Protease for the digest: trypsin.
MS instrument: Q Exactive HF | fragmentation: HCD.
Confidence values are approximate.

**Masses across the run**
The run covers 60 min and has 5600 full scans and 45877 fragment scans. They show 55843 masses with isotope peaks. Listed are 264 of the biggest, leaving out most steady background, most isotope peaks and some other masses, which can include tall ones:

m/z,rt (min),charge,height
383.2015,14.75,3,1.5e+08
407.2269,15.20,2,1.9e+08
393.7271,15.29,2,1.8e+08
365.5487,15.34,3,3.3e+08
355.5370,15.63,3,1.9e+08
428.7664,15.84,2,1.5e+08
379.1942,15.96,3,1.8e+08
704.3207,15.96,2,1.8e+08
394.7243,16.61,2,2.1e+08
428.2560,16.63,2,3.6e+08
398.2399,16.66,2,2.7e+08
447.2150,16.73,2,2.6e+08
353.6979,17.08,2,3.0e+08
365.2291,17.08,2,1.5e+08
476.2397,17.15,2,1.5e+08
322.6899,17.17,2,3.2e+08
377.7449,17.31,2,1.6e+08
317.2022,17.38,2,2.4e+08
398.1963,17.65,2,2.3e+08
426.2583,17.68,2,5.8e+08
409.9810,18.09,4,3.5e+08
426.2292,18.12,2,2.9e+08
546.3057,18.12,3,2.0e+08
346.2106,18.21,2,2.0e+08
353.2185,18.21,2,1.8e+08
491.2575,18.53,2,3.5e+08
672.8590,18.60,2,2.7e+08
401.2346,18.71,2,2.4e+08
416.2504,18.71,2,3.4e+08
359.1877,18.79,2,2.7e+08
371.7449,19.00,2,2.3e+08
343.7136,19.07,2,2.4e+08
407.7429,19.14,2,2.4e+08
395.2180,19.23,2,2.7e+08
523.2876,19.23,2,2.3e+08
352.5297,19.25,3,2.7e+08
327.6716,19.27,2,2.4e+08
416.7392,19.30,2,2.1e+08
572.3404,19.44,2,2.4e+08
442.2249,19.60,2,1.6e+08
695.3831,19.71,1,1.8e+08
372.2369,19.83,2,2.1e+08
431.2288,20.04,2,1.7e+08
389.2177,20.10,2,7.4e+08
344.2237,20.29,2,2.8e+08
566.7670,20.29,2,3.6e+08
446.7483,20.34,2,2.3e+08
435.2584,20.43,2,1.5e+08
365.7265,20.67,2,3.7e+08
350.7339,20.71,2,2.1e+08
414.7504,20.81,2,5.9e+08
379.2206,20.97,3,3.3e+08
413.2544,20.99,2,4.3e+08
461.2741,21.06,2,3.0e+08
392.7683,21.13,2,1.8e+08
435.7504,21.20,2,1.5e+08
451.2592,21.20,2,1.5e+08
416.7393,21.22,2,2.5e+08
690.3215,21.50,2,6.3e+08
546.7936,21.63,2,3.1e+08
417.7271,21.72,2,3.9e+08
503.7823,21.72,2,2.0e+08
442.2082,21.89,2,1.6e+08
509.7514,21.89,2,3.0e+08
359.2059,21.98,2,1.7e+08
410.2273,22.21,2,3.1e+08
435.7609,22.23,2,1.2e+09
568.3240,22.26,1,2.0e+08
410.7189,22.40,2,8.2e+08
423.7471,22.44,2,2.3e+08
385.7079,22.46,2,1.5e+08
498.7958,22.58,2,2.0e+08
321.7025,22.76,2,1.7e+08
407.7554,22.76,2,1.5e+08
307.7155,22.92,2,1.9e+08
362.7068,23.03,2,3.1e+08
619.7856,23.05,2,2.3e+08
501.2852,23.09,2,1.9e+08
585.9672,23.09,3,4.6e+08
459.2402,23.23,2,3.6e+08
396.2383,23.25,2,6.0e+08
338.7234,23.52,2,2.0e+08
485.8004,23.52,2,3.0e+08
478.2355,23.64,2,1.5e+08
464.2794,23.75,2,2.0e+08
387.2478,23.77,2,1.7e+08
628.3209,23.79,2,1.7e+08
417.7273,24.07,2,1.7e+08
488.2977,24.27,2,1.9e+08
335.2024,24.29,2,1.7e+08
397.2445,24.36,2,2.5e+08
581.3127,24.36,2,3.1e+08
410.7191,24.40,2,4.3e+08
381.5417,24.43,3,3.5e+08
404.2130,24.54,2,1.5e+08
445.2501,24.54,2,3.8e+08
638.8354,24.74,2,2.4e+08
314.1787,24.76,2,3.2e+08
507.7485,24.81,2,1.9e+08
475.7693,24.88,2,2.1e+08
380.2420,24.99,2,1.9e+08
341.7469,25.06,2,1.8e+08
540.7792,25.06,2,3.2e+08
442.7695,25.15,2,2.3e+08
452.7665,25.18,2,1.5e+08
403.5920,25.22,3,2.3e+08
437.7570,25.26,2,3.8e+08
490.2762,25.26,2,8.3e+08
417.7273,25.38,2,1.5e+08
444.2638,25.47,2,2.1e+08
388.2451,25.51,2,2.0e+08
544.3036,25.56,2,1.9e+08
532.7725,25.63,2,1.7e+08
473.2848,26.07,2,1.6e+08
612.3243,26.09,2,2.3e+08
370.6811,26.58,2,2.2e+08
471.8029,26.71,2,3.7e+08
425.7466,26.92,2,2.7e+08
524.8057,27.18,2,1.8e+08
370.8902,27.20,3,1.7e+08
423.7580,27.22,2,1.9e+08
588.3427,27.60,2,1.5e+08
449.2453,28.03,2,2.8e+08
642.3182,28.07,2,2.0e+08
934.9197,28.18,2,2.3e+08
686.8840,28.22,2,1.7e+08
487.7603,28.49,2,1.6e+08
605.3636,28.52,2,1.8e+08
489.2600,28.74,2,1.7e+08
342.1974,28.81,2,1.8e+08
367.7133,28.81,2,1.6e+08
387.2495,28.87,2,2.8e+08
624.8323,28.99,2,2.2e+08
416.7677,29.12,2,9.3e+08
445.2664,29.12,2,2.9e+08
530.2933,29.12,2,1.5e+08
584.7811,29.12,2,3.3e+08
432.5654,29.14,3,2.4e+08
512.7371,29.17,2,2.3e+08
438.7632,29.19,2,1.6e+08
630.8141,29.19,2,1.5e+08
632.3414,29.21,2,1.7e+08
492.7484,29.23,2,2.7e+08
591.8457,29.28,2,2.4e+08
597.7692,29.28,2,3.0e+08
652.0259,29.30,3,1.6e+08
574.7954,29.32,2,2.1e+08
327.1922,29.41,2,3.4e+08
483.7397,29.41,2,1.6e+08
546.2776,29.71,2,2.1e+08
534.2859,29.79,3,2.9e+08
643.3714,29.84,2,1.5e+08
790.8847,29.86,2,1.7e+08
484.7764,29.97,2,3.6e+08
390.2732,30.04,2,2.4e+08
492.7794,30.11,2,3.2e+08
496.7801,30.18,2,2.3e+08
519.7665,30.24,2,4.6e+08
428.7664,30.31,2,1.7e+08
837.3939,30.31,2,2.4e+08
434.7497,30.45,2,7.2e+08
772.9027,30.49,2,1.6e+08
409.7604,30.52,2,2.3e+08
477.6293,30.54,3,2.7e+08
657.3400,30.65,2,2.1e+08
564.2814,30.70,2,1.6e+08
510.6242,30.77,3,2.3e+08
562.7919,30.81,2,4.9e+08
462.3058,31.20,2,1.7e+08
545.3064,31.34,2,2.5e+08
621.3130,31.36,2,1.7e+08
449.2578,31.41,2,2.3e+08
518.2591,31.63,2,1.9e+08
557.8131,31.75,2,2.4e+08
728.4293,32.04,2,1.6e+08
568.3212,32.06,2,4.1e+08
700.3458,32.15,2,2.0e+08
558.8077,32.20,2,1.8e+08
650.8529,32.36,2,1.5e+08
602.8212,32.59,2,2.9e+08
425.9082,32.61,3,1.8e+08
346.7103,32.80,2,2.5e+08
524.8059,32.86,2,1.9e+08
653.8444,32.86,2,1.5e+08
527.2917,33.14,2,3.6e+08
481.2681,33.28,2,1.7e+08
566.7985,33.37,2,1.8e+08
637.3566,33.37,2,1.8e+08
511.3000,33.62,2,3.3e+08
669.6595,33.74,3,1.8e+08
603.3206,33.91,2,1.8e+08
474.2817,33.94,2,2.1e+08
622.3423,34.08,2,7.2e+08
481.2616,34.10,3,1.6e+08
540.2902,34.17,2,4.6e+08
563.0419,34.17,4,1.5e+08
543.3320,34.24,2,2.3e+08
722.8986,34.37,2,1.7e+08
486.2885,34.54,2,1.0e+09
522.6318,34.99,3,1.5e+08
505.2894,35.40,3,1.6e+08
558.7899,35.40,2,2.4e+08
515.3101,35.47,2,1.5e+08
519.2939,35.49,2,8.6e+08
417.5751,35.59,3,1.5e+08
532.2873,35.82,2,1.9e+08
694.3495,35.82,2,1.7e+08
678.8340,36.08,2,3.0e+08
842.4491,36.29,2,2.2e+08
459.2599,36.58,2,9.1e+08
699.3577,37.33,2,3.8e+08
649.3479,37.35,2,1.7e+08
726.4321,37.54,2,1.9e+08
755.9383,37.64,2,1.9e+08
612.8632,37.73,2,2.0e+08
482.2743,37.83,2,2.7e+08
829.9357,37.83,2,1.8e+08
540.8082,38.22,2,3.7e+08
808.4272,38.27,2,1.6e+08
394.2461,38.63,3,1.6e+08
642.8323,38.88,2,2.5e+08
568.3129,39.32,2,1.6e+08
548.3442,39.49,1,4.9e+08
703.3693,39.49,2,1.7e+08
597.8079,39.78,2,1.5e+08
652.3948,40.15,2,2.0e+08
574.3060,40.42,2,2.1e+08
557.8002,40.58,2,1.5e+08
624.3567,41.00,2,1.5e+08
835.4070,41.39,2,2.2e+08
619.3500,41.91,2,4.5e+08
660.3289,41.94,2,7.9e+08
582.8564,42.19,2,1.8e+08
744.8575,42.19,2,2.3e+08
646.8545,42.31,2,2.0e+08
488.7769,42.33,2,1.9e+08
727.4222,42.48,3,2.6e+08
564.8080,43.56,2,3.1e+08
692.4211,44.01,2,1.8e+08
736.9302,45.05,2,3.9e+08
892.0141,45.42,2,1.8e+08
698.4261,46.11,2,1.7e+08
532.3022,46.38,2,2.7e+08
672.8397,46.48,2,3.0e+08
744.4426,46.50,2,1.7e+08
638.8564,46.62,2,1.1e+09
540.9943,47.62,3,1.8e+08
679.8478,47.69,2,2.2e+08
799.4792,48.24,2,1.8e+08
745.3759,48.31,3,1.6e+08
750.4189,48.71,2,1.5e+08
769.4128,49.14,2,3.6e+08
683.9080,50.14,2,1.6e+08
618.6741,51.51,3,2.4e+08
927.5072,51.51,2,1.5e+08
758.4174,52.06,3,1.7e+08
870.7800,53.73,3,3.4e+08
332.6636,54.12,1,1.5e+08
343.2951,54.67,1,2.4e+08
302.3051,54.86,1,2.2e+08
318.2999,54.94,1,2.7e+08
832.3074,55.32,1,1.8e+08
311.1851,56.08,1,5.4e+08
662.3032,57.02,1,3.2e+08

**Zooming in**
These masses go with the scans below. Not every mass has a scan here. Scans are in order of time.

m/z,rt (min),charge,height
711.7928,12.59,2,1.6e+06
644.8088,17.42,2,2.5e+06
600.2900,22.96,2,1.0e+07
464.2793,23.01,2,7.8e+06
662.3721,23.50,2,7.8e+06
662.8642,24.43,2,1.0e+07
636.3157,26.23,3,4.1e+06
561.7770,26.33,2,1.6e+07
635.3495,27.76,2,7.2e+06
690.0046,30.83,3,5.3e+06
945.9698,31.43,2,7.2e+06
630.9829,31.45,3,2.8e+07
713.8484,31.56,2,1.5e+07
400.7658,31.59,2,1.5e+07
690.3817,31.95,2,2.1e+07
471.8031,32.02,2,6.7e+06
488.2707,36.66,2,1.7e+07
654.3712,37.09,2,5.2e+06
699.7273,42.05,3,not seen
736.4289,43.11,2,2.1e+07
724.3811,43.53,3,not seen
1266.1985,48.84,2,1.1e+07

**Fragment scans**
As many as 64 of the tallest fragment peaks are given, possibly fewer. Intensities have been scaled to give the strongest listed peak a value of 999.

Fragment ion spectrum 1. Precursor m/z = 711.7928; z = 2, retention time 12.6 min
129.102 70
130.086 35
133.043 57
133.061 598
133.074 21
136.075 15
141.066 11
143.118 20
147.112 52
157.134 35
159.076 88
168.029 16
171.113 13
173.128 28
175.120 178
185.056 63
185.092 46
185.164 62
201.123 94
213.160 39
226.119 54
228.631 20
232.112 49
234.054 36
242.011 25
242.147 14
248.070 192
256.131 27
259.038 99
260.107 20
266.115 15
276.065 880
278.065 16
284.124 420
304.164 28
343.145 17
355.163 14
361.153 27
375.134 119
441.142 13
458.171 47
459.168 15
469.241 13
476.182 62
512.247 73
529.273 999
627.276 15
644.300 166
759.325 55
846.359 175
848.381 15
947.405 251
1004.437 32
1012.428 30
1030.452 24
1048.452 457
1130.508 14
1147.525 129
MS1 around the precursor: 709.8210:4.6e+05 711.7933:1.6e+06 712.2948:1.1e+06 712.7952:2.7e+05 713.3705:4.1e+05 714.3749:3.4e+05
Match: DC[Carbamidomethyl]VTTSDDPQER
Probability: 99%
Peak labels:
133.043 → immonium C(cam)
173.128 → int VT-28
175.120 → y1
201.123 → int VT
226.119 → int PQ
232.112 → int C[Carbamidomethyl]V-28
248.070 → a2
260.107 → int C[Carbamidomethyl]V
276.065 → b2
304.164 → y2
343.145 → int C[Carbamidomethyl]VT-18
355.163 → int PQE
361.153 → int C[Carbamidomethyl]VT
375.134 → b3
458.171 → b4-18
476.182 → b4
512.247 → y4-17
529.273 → y4
627.276 → y5-17
644.300 → y5
759.325 → y6
846.359 → y7
947.405 → y8
1030.452 → y9-18
1048.452 → y9
1130.508 → y10-17
1147.525 → y10

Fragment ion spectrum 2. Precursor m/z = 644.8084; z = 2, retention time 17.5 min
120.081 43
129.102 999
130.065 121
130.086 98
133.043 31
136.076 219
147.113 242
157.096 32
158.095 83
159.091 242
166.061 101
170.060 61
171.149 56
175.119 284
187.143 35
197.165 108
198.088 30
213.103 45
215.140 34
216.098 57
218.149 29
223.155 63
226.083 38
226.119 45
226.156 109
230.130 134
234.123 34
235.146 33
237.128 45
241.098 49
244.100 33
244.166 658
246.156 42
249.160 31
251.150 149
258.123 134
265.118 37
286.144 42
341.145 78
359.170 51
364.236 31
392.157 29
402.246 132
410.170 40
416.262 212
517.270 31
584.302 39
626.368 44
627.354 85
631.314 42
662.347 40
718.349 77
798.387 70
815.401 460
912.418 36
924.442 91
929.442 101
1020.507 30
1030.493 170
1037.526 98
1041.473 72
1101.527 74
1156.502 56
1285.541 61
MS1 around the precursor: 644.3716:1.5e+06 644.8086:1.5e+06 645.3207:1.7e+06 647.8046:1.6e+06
Match: none found

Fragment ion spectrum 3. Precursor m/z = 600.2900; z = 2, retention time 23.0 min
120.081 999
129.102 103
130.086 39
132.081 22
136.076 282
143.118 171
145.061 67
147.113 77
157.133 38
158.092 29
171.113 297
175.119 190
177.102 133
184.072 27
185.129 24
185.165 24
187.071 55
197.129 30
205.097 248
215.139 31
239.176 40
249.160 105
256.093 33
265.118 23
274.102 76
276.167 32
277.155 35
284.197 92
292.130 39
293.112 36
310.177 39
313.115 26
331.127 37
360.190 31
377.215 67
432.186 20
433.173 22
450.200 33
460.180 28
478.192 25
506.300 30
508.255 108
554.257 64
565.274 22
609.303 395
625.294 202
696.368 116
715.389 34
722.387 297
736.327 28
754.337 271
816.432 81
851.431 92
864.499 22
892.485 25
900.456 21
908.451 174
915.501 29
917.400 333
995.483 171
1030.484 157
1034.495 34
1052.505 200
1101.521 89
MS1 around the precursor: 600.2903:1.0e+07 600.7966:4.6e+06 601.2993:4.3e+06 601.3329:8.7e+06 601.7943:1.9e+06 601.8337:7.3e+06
Match: FGSGEITMTTR
Probability: 99%
Peak labels:
120.081 → immonium F
145.061 → int GS
158.092 → y1-17
175.119 → y1
177.102 → a2
187.071 → int GE
197.129 → int IT-18
205.097 → b2
215.139 → int IT
256.093 → int SGE-18
274.102 → int SGE
276.167 → y2
292.130 → b3
331.127 → int GSGE
360.190 → y3-17
377.215 → y3
450.200 → a5
460.180 → b5-18
478.192 → b5
508.255 → y4
609.303 → y5
722.387 → y6
851.431 → y7
908.451 → y8
995.483 → y9
1034.495 → y10-18
1052.505 → y10

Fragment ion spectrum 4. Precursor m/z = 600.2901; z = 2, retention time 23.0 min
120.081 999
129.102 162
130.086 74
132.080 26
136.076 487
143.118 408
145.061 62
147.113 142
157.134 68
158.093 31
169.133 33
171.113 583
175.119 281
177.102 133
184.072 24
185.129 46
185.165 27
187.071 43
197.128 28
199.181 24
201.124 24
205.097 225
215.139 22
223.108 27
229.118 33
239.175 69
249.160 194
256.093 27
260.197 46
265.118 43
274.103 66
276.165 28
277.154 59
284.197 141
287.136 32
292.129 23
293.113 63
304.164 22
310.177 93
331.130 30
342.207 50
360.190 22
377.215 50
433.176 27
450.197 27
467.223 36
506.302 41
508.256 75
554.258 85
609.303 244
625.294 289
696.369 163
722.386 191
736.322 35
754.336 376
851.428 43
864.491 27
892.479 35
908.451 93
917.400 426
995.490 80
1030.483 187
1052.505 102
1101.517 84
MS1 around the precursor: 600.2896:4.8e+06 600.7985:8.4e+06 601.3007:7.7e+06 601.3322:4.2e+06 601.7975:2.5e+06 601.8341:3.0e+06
The same precursor as scan 3 and at about the same time. The peaks in common include that scan's y3, y4, y5, y6, y7, y8, y9 and y10.
Match: FGSGEITMTTR
Probability: 99%
Peak labels:
120.081 → immonium F
158.093 → y1-17
175.119 → y1
177.102 → a2
205.097 → b2
256.093 → int SGE-18
274.103 → int SGE
276.165 → y2
292.129 → b3
360.190 → y3-17
377.215 → y3
508.256 → y4
609.303 → y5
722.386 → y6
851.428 → y7
908.451 → y8
995.490 → y9
1052.505 → y10

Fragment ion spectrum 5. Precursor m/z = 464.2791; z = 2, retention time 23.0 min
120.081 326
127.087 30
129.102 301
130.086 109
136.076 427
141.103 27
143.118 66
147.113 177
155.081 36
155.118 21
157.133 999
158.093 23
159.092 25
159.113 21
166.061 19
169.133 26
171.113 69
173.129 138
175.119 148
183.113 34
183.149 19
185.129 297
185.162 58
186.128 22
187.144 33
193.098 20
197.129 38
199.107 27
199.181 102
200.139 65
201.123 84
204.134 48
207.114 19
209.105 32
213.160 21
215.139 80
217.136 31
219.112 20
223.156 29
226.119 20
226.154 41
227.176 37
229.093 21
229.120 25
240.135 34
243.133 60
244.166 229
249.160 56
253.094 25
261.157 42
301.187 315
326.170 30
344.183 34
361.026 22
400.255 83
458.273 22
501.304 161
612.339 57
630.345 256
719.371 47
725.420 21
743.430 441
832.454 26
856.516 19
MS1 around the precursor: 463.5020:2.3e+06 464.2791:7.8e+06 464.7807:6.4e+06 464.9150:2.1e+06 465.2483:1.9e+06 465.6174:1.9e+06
Match: ALLETVGPK
Probability: 99%
Peak labels:
127.087 → int GP-28
129.102 → y1-18
130.086 → y1-17
147.113 → y1
155.081 → int GP
157.133 → a2
173.129 → int TV-28
183.113 → int TV-18
185.129 → b2
199.181 → int LL-28
201.123 → int TV
215.139 → int LE-28
226.154 → y2-18
227.176 → int LL
243.133 → int LE
244.166 → y2
301.187 → y3
326.170 → int LET-18
344.183 → int LET
400.255 → y4
501.304 → y5
612.339 → y6-18
630.345 → y6
725.420 → y7-18
743.430 → y7
856.516 → y8

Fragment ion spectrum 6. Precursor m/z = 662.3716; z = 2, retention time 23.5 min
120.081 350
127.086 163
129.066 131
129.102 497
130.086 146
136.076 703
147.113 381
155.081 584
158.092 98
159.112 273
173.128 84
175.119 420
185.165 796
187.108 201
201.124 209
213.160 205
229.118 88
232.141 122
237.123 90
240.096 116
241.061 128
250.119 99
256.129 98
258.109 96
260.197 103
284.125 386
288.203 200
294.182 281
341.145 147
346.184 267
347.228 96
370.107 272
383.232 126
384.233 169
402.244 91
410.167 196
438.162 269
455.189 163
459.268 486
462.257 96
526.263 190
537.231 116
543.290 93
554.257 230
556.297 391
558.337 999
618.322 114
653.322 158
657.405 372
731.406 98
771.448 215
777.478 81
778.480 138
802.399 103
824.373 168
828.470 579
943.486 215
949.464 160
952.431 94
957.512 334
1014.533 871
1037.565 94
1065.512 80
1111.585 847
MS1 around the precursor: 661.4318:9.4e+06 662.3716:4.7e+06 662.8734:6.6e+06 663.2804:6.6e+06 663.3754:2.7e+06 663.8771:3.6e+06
Match: LVPGEGNVVINGR
Probability: 99%
Peak labels:
127.086 → int PG-28
155.081 → int PG
158.092 → y1-17
175.119 → y1
185.165 → a2
213.160 → b2
232.141 → y2
284.125 → int PGE
341.145 → int PGEG
346.184 → y3
455.189 → int PGEGN
459.268 → y4
554.257 → int PGEGNV
556.297 → y11^2
558.337 → y5
657.405 → y6
771.448 → y7
828.470 → y8
957.512 → y9
1014.533 → y10
1111.585 → y11

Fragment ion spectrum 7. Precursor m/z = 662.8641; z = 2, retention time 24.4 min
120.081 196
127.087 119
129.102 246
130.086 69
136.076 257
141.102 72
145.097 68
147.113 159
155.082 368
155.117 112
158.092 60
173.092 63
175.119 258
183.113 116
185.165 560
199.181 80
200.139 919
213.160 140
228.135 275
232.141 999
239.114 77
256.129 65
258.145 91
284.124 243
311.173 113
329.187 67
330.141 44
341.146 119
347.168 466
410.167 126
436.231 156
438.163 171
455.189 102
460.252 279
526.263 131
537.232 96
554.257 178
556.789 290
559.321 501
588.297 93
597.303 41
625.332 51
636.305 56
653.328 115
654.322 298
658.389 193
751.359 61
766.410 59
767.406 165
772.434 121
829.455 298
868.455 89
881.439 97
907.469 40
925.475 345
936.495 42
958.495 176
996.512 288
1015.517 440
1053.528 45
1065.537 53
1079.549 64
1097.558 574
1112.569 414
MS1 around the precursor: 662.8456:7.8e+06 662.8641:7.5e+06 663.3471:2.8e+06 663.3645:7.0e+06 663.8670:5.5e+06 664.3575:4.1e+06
Relative to scan 6, the neutral mass is about 0.99 Da heavier. The peaks in common include that scan's b2, y1 and y2. Shifted by that mass: scan 6's y3 to 347.168, y4 to 460.252, y5 to 559.321, y6 to 658.389, y7 to 772.434.
Match: LVPGEGNVVIN[Deamidated]GR
Probability: 99%
Peak labels:
127.087 → int PG-28
155.082 → int PG
158.092 → y1-17
175.119 → y1
185.165 → a2
213.160 → b2
232.141 → y2
284.124 → int PGE
330.141 → y3-17
341.146 → int PGEG
347.168 → y3
455.189 → int PGEGN
460.252 → y4
554.257 → int PGEGNV
556.789 → y11^2
559.321 → y5
658.389 → y6
766.410 → b8
772.434 → y7
829.455 → y8
958.495 → y9
1015.517 → y10
1112.569 → y11

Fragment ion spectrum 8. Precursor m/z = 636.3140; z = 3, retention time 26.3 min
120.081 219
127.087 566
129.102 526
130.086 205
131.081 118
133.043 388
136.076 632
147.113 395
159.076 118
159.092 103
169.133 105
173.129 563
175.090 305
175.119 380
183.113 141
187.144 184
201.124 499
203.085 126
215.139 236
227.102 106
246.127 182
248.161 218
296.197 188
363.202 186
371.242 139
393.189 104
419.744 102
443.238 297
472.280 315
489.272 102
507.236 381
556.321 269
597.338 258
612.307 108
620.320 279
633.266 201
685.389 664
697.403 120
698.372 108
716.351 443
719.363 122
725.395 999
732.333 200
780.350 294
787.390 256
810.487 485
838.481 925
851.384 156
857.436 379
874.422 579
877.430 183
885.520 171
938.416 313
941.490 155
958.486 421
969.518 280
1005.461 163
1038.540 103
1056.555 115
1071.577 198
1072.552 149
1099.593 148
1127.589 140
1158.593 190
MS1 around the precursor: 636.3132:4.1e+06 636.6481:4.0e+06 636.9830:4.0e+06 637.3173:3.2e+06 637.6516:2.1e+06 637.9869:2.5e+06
Match: VTR[Methyl]PEQLMSAC[Carbamidomethyl]INAM[Oxidation]R
Probability: 70%
Alternative assignments: VTRPE[Methyl]QLMSAC[Carbamidomethyl]INAM[Oxidation]R (prob. 15%)
The peaks do not settle the modification site.
Peak labels (first sequence):
133.043 → immonium C(cam)
173.129 → a2
175.119 → y1
183.113 → b2-18
201.124 → b2
363.202 → b6^2
371.242 → b3
393.189 → y3
419.744 → b7^2
443.238 → y4-64
507.236 → y4
556.321 → y5-64
597.338 → b5
620.320 → y5
697.403 → a6
716.351 → y6-64
725.395 → b6
780.350 → y6
787.390 → y7-64
810.487 → a7
838.481 → b7
851.384 → y7
874.422 → y8-64
938.416 → y8
969.518 → b8
1005.461 → y9-64
1038.540 → b9-18
1056.555 → b9
1099.593 → a10
1127.589 → b10

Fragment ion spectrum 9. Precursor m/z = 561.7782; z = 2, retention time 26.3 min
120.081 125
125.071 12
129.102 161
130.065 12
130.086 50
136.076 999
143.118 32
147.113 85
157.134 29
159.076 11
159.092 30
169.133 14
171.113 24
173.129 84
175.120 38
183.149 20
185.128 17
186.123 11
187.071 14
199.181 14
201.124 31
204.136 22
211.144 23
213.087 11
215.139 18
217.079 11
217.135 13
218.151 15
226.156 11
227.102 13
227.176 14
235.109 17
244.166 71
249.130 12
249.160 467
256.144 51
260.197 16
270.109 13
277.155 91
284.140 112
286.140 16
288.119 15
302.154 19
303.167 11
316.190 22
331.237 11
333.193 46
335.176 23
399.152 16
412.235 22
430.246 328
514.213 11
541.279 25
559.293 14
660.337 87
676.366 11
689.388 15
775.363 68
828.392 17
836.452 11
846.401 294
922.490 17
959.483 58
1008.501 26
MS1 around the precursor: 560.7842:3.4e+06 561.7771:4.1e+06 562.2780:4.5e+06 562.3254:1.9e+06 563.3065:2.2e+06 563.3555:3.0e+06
Match: YLADTEPWK
Probability: 99%
Peak labels:
129.102 → y1-18
130.086 → y1-17
136.076 → immonium Y
147.113 → y1
157.134 → int LA-28
159.076 → int AD-28
159.092 → immonium W
185.128 → int LA
187.071 → int AD
227.102 → int EP
249.160 → a2
256.144 → int PW-28
270.109 → int ADT-18
277.155 → b2
284.140 → int PW
288.119 → int ADT
333.193 → y2
412.235 → y3-18
430.246 → y3
541.279 → y4-18
559.293 → y4
660.337 → y5
775.363 → y6
828.392 → y7-18
846.401 → y7
959.483 → y8

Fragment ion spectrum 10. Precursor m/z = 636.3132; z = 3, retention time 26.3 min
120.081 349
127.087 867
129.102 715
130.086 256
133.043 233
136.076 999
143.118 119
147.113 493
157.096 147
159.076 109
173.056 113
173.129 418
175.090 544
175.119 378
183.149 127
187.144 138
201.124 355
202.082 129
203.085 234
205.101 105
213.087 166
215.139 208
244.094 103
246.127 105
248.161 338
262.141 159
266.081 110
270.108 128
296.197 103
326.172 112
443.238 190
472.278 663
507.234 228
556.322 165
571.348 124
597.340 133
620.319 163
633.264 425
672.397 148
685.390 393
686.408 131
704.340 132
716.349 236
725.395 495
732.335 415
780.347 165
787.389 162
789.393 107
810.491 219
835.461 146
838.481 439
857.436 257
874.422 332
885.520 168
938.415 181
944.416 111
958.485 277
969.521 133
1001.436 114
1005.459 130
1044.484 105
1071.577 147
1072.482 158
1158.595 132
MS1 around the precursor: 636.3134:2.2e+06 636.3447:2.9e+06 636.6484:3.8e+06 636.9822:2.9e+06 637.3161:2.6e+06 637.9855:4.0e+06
Match: VTRPE[Methyl]QLMSAC[Carbamidomethyl]INAM[Oxidation]R
Probability: 50%
Alternative assignments: VTR[Methyl]PEQLMSAC[Carbamidomethyl]INAM[Oxidation]R (prob. 35%)
The peaks do not settle the modification site.
Peak labels (first sequence):
133.043 → immonium C(cam)
173.129 → a2
175.119 → y1
201.124 → b2
443.238 → y4-64
507.234 → y4
556.322 → y5-64
597.340 → b5
620.319 → y5
716.349 → y6-64
725.395 → b6
780.347 → y6
787.389 → y7-64
838.481 → b7
874.422 → y8-64
938.415 → y8
969.521 → b8
1005.459 → y9-64

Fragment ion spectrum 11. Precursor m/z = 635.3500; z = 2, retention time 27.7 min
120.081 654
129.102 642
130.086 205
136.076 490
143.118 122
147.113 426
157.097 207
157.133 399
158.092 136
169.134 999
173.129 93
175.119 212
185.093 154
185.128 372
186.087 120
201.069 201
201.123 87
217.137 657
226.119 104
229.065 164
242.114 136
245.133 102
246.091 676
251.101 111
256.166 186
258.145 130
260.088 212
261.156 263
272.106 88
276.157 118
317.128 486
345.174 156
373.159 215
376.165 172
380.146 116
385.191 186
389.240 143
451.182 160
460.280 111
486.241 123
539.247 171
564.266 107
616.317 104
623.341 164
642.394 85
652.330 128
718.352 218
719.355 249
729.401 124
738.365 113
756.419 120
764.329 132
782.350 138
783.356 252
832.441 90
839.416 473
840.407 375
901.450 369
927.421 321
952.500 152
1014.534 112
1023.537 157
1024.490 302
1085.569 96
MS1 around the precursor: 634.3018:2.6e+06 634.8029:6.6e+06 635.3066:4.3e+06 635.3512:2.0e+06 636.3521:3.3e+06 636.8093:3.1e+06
Match: ALALGDLNAAGQR
Probability: 90%
Peak labels:
157.133 → a2
158.092 → y1-17
175.119 → y1
185.128 → b2
256.166 → b3
616.317 → y6
729.401 → y7
901.450 → y9
1014.534 → y10
1085.569 → y11

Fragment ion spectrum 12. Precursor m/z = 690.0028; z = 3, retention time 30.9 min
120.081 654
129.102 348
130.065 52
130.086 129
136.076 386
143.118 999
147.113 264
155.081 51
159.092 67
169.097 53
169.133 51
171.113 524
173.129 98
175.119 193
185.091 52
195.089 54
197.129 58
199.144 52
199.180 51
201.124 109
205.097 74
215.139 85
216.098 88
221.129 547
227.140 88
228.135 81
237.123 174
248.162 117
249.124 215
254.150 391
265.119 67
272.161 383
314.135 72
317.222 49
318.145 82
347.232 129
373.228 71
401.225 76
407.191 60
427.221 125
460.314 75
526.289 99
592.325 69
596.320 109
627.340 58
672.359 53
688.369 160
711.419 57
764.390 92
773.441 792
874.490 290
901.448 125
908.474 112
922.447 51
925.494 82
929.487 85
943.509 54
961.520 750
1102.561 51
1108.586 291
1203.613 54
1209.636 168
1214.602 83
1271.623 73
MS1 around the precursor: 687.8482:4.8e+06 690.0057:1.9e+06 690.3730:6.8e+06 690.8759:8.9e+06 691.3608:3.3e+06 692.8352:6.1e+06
Match: GITYTNFGPGMSMGHTVAVK
Probability: 90%
Peak labels:
120.081 → immonium F
129.102 → y1-18
130.086 → y1-17
136.076 → immonium Y
143.118 → a2
147.113 → y1
171.113 → b2
254.150 → b3-18
272.161 → b3
317.222 → y3
711.419 → y7
929.487 → y9
1214.602 → y12
1271.623 → y13

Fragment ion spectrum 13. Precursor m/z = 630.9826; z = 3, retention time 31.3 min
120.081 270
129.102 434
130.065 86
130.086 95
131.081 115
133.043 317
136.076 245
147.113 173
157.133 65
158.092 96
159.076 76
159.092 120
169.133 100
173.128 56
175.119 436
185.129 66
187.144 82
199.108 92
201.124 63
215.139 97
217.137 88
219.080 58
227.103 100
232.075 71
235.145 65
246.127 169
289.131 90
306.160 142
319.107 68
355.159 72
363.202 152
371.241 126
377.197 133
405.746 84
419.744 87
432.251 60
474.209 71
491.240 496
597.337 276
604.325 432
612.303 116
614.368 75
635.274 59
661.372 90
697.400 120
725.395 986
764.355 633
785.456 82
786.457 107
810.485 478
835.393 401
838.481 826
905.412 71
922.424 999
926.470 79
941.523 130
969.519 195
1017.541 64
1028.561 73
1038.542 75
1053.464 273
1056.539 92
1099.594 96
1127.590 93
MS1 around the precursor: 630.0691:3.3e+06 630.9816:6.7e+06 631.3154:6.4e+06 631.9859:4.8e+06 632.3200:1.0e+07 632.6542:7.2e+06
Match: VTR[Methyl]PEQLMSAC[Carbamidomethyl]INAMR
Probability: 75%
Alternative assignments: VTRPE[Methyl]QLMSAC[Carbamidomethyl]INAMR (prob. 10%)
The peaks do not settle the modification site.
Peak labels (first sequence):
131.081 → int SA-28
133.043 → immonium C(cam)
158.092 → y1-17
159.076 → int SA
173.128 → a2
175.119 → y1
199.108 → int PE-28
201.124 → b2
219.080 → int MS
227.103 → int PE
232.075 → int AC[Carbamidomethyl]
289.131 → y2-17
306.160 → y2
319.107 → int SAC[Carbamidomethyl]
355.159 → int PEQ
363.202 → b6^2
371.241 → b3
377.197 → y3
419.744 → b7^2
474.209 → y4-17
491.240 → y4
597.337 → b5
604.325 → y5
697.400 → a6
725.395 → b6
764.355 → y6
810.485 → a7
835.393 → y7
838.481 → b7
922.424 → y8
941.523 → a8
969.519 → b8
1038.542 → b9-18
1053.464 → y9
1099.594 → a10
1127.590 → b10

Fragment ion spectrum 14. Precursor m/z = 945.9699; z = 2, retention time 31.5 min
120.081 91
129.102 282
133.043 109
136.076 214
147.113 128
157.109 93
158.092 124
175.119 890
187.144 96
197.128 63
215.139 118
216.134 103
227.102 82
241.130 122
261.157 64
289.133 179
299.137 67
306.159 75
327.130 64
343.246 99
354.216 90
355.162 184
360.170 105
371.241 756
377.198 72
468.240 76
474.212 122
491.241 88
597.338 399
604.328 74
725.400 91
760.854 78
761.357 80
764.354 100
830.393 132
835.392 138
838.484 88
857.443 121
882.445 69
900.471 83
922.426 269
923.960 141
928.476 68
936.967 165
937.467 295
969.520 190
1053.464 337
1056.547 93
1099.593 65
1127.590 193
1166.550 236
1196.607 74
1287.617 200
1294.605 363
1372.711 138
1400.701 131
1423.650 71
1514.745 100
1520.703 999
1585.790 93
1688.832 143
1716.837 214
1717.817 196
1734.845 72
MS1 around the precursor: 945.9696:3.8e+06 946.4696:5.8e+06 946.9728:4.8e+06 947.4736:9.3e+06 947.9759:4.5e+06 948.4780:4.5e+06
Match: VTR[Methyl]PEQLMSAC[Carbamidomethyl]INAMR
Probability: 55%
Peak labels:
133.043 → immonium C(cam)
157.109 → y1-18
158.092 → y1-17
175.119 → y1
227.102 → int PE
289.133 → y2-17
306.159 → y2
343.246 → a3
354.216 → b3-17
355.162 → int PEQ
360.170 → y3-17
371.241 → b3
377.198 → y3
474.212 → y4-17
491.241 → y4
597.338 → b5
604.328 → y5
725.400 → b6
760.854 → y13^2
761.357 → y13^2 isotope
764.354 → y6
835.392 → y7
838.484 → b7
922.426 → y8
936.967 → prec-18^2
937.467 → prec-17^2
969.520 → b8
1053.464 → y9
1056.547 → b9
1099.593 → a10
1127.590 → b10
1166.550 → y10
1287.617 → b11
1294.605 → y11
1372.711 → a12
1400.701 → b12
1423.650 → y12
1514.745 → b13
1520.703 → y13
1585.790 → b14
1688.832 → a15
1716.837 → b15

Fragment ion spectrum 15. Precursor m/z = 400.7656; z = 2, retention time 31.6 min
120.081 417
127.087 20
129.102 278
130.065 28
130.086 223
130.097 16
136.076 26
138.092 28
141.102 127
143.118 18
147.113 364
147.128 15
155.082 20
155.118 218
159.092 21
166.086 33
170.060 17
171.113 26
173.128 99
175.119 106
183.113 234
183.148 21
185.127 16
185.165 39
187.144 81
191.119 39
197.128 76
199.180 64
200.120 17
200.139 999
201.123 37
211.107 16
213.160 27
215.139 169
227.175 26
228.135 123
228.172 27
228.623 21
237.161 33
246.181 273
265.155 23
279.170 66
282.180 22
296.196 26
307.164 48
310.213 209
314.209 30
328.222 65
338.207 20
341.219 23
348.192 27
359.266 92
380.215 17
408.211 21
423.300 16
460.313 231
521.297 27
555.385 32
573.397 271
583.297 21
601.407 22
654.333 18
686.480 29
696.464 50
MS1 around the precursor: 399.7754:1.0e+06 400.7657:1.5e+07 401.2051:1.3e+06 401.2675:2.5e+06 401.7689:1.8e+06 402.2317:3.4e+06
Match: NLLTLVK
Probability: 90%
Peak labels:
129.102 → y1-18
130.086 → y1-17
147.113 → y1
185.165 → int LV-28
187.144 → int LT-28
197.128 → int LT-18
199.180 → int LL-28
200.139 → a2
211.107 → b2-17
213.160 → int LV
215.139 → int LT
227.175 → int LL
228.135 → b2
228.172 → y2-18
246.181 → y2
296.196 → int TLV-18
310.213 → int LLT-18
314.209 → int TLV
328.222 → int LLT
341.219 → b3
359.266 → y3
460.313 → y4
555.385 → y5-18
573.397 → y5
686.480 → y6

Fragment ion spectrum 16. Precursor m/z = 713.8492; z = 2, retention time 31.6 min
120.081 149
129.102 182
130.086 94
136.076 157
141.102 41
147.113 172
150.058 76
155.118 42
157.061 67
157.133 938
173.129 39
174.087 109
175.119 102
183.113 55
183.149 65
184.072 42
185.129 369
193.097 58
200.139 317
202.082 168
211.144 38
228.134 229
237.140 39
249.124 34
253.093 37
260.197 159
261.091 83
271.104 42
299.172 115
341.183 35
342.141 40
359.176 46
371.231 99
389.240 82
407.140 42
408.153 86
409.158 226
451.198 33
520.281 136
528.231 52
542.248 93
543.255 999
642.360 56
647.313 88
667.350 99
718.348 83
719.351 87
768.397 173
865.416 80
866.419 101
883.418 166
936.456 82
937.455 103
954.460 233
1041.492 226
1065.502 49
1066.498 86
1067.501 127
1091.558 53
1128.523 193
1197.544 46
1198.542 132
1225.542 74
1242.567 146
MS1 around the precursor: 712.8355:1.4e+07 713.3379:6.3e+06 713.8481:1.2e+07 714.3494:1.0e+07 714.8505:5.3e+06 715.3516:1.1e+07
Match: ALNSSADTFMELK
Probability: 99%
Peak labels:
120.081 → immonium F
129.102 → y1-18
130.086 → y1-17
147.113 → y1
157.133 → a2
174.087 → int NS-28
184.072 → int NS-18
185.129 → b2
200.139 → int LN-28
202.082 → int NS
228.134 → int LN
249.124 → int TF
260.197 → y2
261.091 → int ME
299.172 → b3
371.231 → y3-18
389.240 → y3
520.281 → y4
667.350 → y5
768.397 → y6
865.416 → y7-18
883.418 → y7
936.456 → y8-18
954.460 → y8
1041.492 → y9
1128.523 → y10
1225.542 → y11-17
1242.567 → y11

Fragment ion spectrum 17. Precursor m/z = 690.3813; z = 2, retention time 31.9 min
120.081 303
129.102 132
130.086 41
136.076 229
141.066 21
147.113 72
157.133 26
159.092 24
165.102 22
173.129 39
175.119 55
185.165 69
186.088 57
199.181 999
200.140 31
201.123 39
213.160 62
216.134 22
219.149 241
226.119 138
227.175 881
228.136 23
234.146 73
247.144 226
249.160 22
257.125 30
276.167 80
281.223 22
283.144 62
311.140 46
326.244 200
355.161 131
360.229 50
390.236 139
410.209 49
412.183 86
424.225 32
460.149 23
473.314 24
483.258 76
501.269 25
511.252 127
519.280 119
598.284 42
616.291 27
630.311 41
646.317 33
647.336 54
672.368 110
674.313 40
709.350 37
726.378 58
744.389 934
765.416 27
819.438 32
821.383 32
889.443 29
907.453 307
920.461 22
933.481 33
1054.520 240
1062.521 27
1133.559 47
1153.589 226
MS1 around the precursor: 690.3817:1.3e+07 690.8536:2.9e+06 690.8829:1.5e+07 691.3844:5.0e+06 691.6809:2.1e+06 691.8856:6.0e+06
Match: IIVFYPQEGVSK
Probability: 90%
Alternative assignments: ILVFYPQEGVSK (prob. 5%)
I/L variants: identical fragment masses.
Peak labels (first sequence):
120.081 → immonium F
129.102 → y1-18
130.086 → y1-17
136.076 → immonium Y
147.113 → y1
185.165 → int IV-28
199.181 → a2
213.160 → int IV
216.134 → y2-18
226.119 → int PQ
227.175 → b2
234.146 → y2
283.144 → int FY-28
311.140 → int FY
326.244 → b3
355.161 → int PQE
360.229 → int IVF
390.236 → y4
410.209 → int VFY
412.183 → int PQEG
473.314 → b4
501.269 → y5-18
511.252 → int PQEGV
519.280 → y5
598.284 → int PQEGVS
630.311 → y6-17
647.336 → y6
726.378 → y7-18
744.389 → y7
889.443 → y8-18
907.453 → y8
1054.520 → y9
1153.589 → y10
Likely also present: VFAENFPIADTR/2 at m/z 690.35, with y1 175.119, b2 247.144, y2 276.167, y6 672.368, y7 819.438, y8 933.481, y9 1062.521, y10 1133.559

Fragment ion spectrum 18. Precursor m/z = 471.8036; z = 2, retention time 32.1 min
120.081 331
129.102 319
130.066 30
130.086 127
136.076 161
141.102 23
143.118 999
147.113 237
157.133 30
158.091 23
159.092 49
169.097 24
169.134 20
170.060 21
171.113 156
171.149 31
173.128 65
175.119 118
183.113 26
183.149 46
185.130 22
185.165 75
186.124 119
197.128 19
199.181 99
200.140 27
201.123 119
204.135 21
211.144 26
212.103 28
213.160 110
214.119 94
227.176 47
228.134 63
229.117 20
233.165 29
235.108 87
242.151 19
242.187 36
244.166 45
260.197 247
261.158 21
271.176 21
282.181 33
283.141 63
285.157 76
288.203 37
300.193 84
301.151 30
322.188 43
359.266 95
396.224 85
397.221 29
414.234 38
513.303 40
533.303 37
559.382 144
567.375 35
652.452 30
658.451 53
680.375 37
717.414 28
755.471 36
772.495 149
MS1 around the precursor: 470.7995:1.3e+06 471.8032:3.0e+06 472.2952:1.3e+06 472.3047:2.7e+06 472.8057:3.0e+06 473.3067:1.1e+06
Match: GINVSIVLK
Probability: 99%
Peak labels:
129.102 → y1-18
130.086 → y1-17
143.118 → a2
147.113 → y1
171.113 → b2
173.128 → int SI-28
183.113 → int SI-18
185.165 → int IV-28
186.124 → int NV-28
200.140 → int IN-28
201.123 → int SI
213.160 → int IV
214.119 → int NV
228.134 → int IN
242.187 → y2-18
260.197 → y2
282.181 → int VSI-18
283.141 → int NVS-18
285.157 → b3
300.193 → int VSI
301.151 → int NVS
359.266 → y3
414.234 → int INVS
559.382 → y5
658.451 → y6
755.471 → y7-17
772.495 → y7

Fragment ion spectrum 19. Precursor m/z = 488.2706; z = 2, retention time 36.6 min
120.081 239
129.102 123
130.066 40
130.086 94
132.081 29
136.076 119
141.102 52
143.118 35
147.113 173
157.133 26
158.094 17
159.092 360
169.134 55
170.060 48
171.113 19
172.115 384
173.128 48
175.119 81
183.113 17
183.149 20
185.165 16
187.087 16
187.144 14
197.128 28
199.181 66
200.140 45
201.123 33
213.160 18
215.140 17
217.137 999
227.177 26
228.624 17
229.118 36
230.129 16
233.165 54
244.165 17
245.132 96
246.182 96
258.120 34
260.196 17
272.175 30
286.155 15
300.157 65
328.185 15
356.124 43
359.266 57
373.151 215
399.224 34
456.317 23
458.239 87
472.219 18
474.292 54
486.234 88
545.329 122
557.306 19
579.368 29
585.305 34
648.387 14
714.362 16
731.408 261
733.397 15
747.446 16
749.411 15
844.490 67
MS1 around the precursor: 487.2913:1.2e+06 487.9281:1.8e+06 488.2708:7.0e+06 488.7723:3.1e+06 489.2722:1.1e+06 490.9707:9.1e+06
Match: MLWADIVK
Probability: 99%
Peak labels:
129.102 → y1-18
130.086 → y1-17
147.113 → y1
159.092 → immonium W
185.165 → int IV-28
201.123 → int DI-28
213.160 → int IV
217.137 → a2
229.118 → int DI
245.132 → b2
246.182 → y2
300.157 → int ADI
328.185 → int DIV
359.266 → y3
373.151 → int WAD
399.224 → int ADIV
474.292 → y4
486.234 → int LWAD
545.329 → y5
731.408 → y6
844.490 → y7

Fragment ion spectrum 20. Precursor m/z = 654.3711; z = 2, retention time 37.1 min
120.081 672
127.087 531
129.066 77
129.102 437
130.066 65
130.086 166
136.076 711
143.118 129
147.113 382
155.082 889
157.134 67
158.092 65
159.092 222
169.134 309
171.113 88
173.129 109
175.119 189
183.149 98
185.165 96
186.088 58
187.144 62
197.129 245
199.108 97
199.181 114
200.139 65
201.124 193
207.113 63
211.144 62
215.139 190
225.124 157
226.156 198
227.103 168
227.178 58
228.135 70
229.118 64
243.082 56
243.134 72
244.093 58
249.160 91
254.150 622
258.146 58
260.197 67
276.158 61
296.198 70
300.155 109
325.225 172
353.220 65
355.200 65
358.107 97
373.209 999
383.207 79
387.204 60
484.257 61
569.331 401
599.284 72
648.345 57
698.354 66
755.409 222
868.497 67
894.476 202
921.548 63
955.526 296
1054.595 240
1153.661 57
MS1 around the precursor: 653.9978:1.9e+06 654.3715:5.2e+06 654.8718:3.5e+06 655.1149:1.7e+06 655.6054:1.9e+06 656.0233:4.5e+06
Match: GPVVSLWPVPEK
Probability: 99%
Peak labels:
127.087 → a2
129.102 → y1-18
130.086 → y1-17
147.113 → y1
155.082 → b2
159.092 → immonium W
169.134 → int PV-28
173.129 → int SL-28
197.129 → int PV
199.108 → int PE-28
201.124 → int SL
226.156 → a3
227.103 → int PE
254.150 → b3
258.146 → y2-18
276.158 → y2
296.198 → int PVV
325.225 → a4
353.220 → b4
355.200 → y3-18
373.209 → y3
383.207 → int WPV
387.204 → int SLW
484.257 → int SLWP
569.331 → y5
755.409 → y6
868.497 → y7
955.526 → y8
1054.595 → y9
1153.661 → y10

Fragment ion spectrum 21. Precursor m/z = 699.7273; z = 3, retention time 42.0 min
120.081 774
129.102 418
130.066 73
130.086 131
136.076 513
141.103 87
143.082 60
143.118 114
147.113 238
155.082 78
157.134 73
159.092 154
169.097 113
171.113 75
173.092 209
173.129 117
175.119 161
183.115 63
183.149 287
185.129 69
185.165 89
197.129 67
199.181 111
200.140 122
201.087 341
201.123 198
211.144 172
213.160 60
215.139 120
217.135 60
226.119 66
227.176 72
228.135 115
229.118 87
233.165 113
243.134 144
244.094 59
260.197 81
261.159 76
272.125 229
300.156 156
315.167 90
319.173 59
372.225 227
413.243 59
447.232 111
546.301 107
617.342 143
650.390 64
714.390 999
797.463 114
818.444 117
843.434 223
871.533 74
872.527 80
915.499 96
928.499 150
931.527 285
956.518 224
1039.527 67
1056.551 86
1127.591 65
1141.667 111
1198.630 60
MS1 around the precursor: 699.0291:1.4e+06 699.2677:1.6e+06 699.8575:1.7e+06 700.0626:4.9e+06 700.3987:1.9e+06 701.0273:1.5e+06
Match: ISNLKDFLPILEPAVQSGR
Probability: 99%
Peak labels:
120.081 → immonium F
173.129 → a2
175.119 → y1
183.115 → b2-18
201.123 → b2
315.167 → b3
319.173 → y3
447.232 → y4
546.301 → y5
617.342 → y6
714.390 → y7
818.444 → b7
843.434 → y8
931.527 → b8
956.518 → y9
1141.667 → b10

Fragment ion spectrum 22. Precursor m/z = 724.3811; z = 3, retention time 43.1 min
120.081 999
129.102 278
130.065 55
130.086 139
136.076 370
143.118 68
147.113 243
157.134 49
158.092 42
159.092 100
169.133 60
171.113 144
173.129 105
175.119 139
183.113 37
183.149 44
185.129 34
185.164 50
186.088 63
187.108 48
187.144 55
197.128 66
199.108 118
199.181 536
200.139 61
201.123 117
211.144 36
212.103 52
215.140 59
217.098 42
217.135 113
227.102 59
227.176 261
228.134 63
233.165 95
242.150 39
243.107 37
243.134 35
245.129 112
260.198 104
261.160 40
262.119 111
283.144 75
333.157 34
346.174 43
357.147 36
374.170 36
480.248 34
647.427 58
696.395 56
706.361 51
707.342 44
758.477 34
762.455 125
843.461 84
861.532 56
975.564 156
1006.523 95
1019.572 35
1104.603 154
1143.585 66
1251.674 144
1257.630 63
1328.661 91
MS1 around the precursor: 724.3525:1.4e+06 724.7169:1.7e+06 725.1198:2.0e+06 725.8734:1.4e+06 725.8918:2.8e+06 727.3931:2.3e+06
Match: LLFNAGNIANHYFTTSFLK
Probability: 99%
Peak labels:
120.081 → immonium F
129.102 → y1-18
130.086 → y1-17
136.076 → immonium Y
147.113 → y1
157.134 → int IA-28
158.092 → int NA-28
185.129 → int IA
186.088 → int NA
199.181 → a2
200.139 → int NI-28
227.176 → b2
228.134 → int NI
233.165 → int LF-28
243.107 → int NAG
260.198 → y2
261.160 → int LF
262.119 → int FN
333.157 → int FNA
696.395 → y6
1006.523 → y8
1143.585 → y9
1257.630 → y10

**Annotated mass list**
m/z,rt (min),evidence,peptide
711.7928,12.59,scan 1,DC[Carbamidomethyl]VTTSDDPQER
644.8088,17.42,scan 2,unlabelled
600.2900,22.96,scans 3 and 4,FGSGEITMTTR
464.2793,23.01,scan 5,ALLETVGPK
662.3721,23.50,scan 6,LVPGEGNVVINGR
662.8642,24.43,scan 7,LVPGEGNVVIN[Deamidated]GR
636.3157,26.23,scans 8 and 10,VTR[Methyl]PEQLMSAC[Carbamidomethyl]INAM[Oxidation]R (site uncertain)
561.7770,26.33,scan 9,YLADTEPWK
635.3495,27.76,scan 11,ALALGDLNAAGQR
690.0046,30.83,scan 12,GITYTNFGPGMSMGHTVAVK
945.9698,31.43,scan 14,VTR[Methyl]PEQLMSAC[Carbamidomethyl]INAMR (uncertain)
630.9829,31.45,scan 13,VTR[Methyl]PEQLMSAC[Carbamidomethyl]INAMR (site uncertain)
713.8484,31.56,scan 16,ALNSSADTFMELK
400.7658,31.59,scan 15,NLLTLVK
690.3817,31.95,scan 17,IIVFYPQEGVSK
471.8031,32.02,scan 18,GINVSIVLK
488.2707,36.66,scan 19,MLWADIVK
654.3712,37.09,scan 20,GPVVSLWPVPEK
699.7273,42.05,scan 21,ISNLKDFLPILEPAVQSGR
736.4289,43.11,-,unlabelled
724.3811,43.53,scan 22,LLFNAGNIANHYFTTSFLK
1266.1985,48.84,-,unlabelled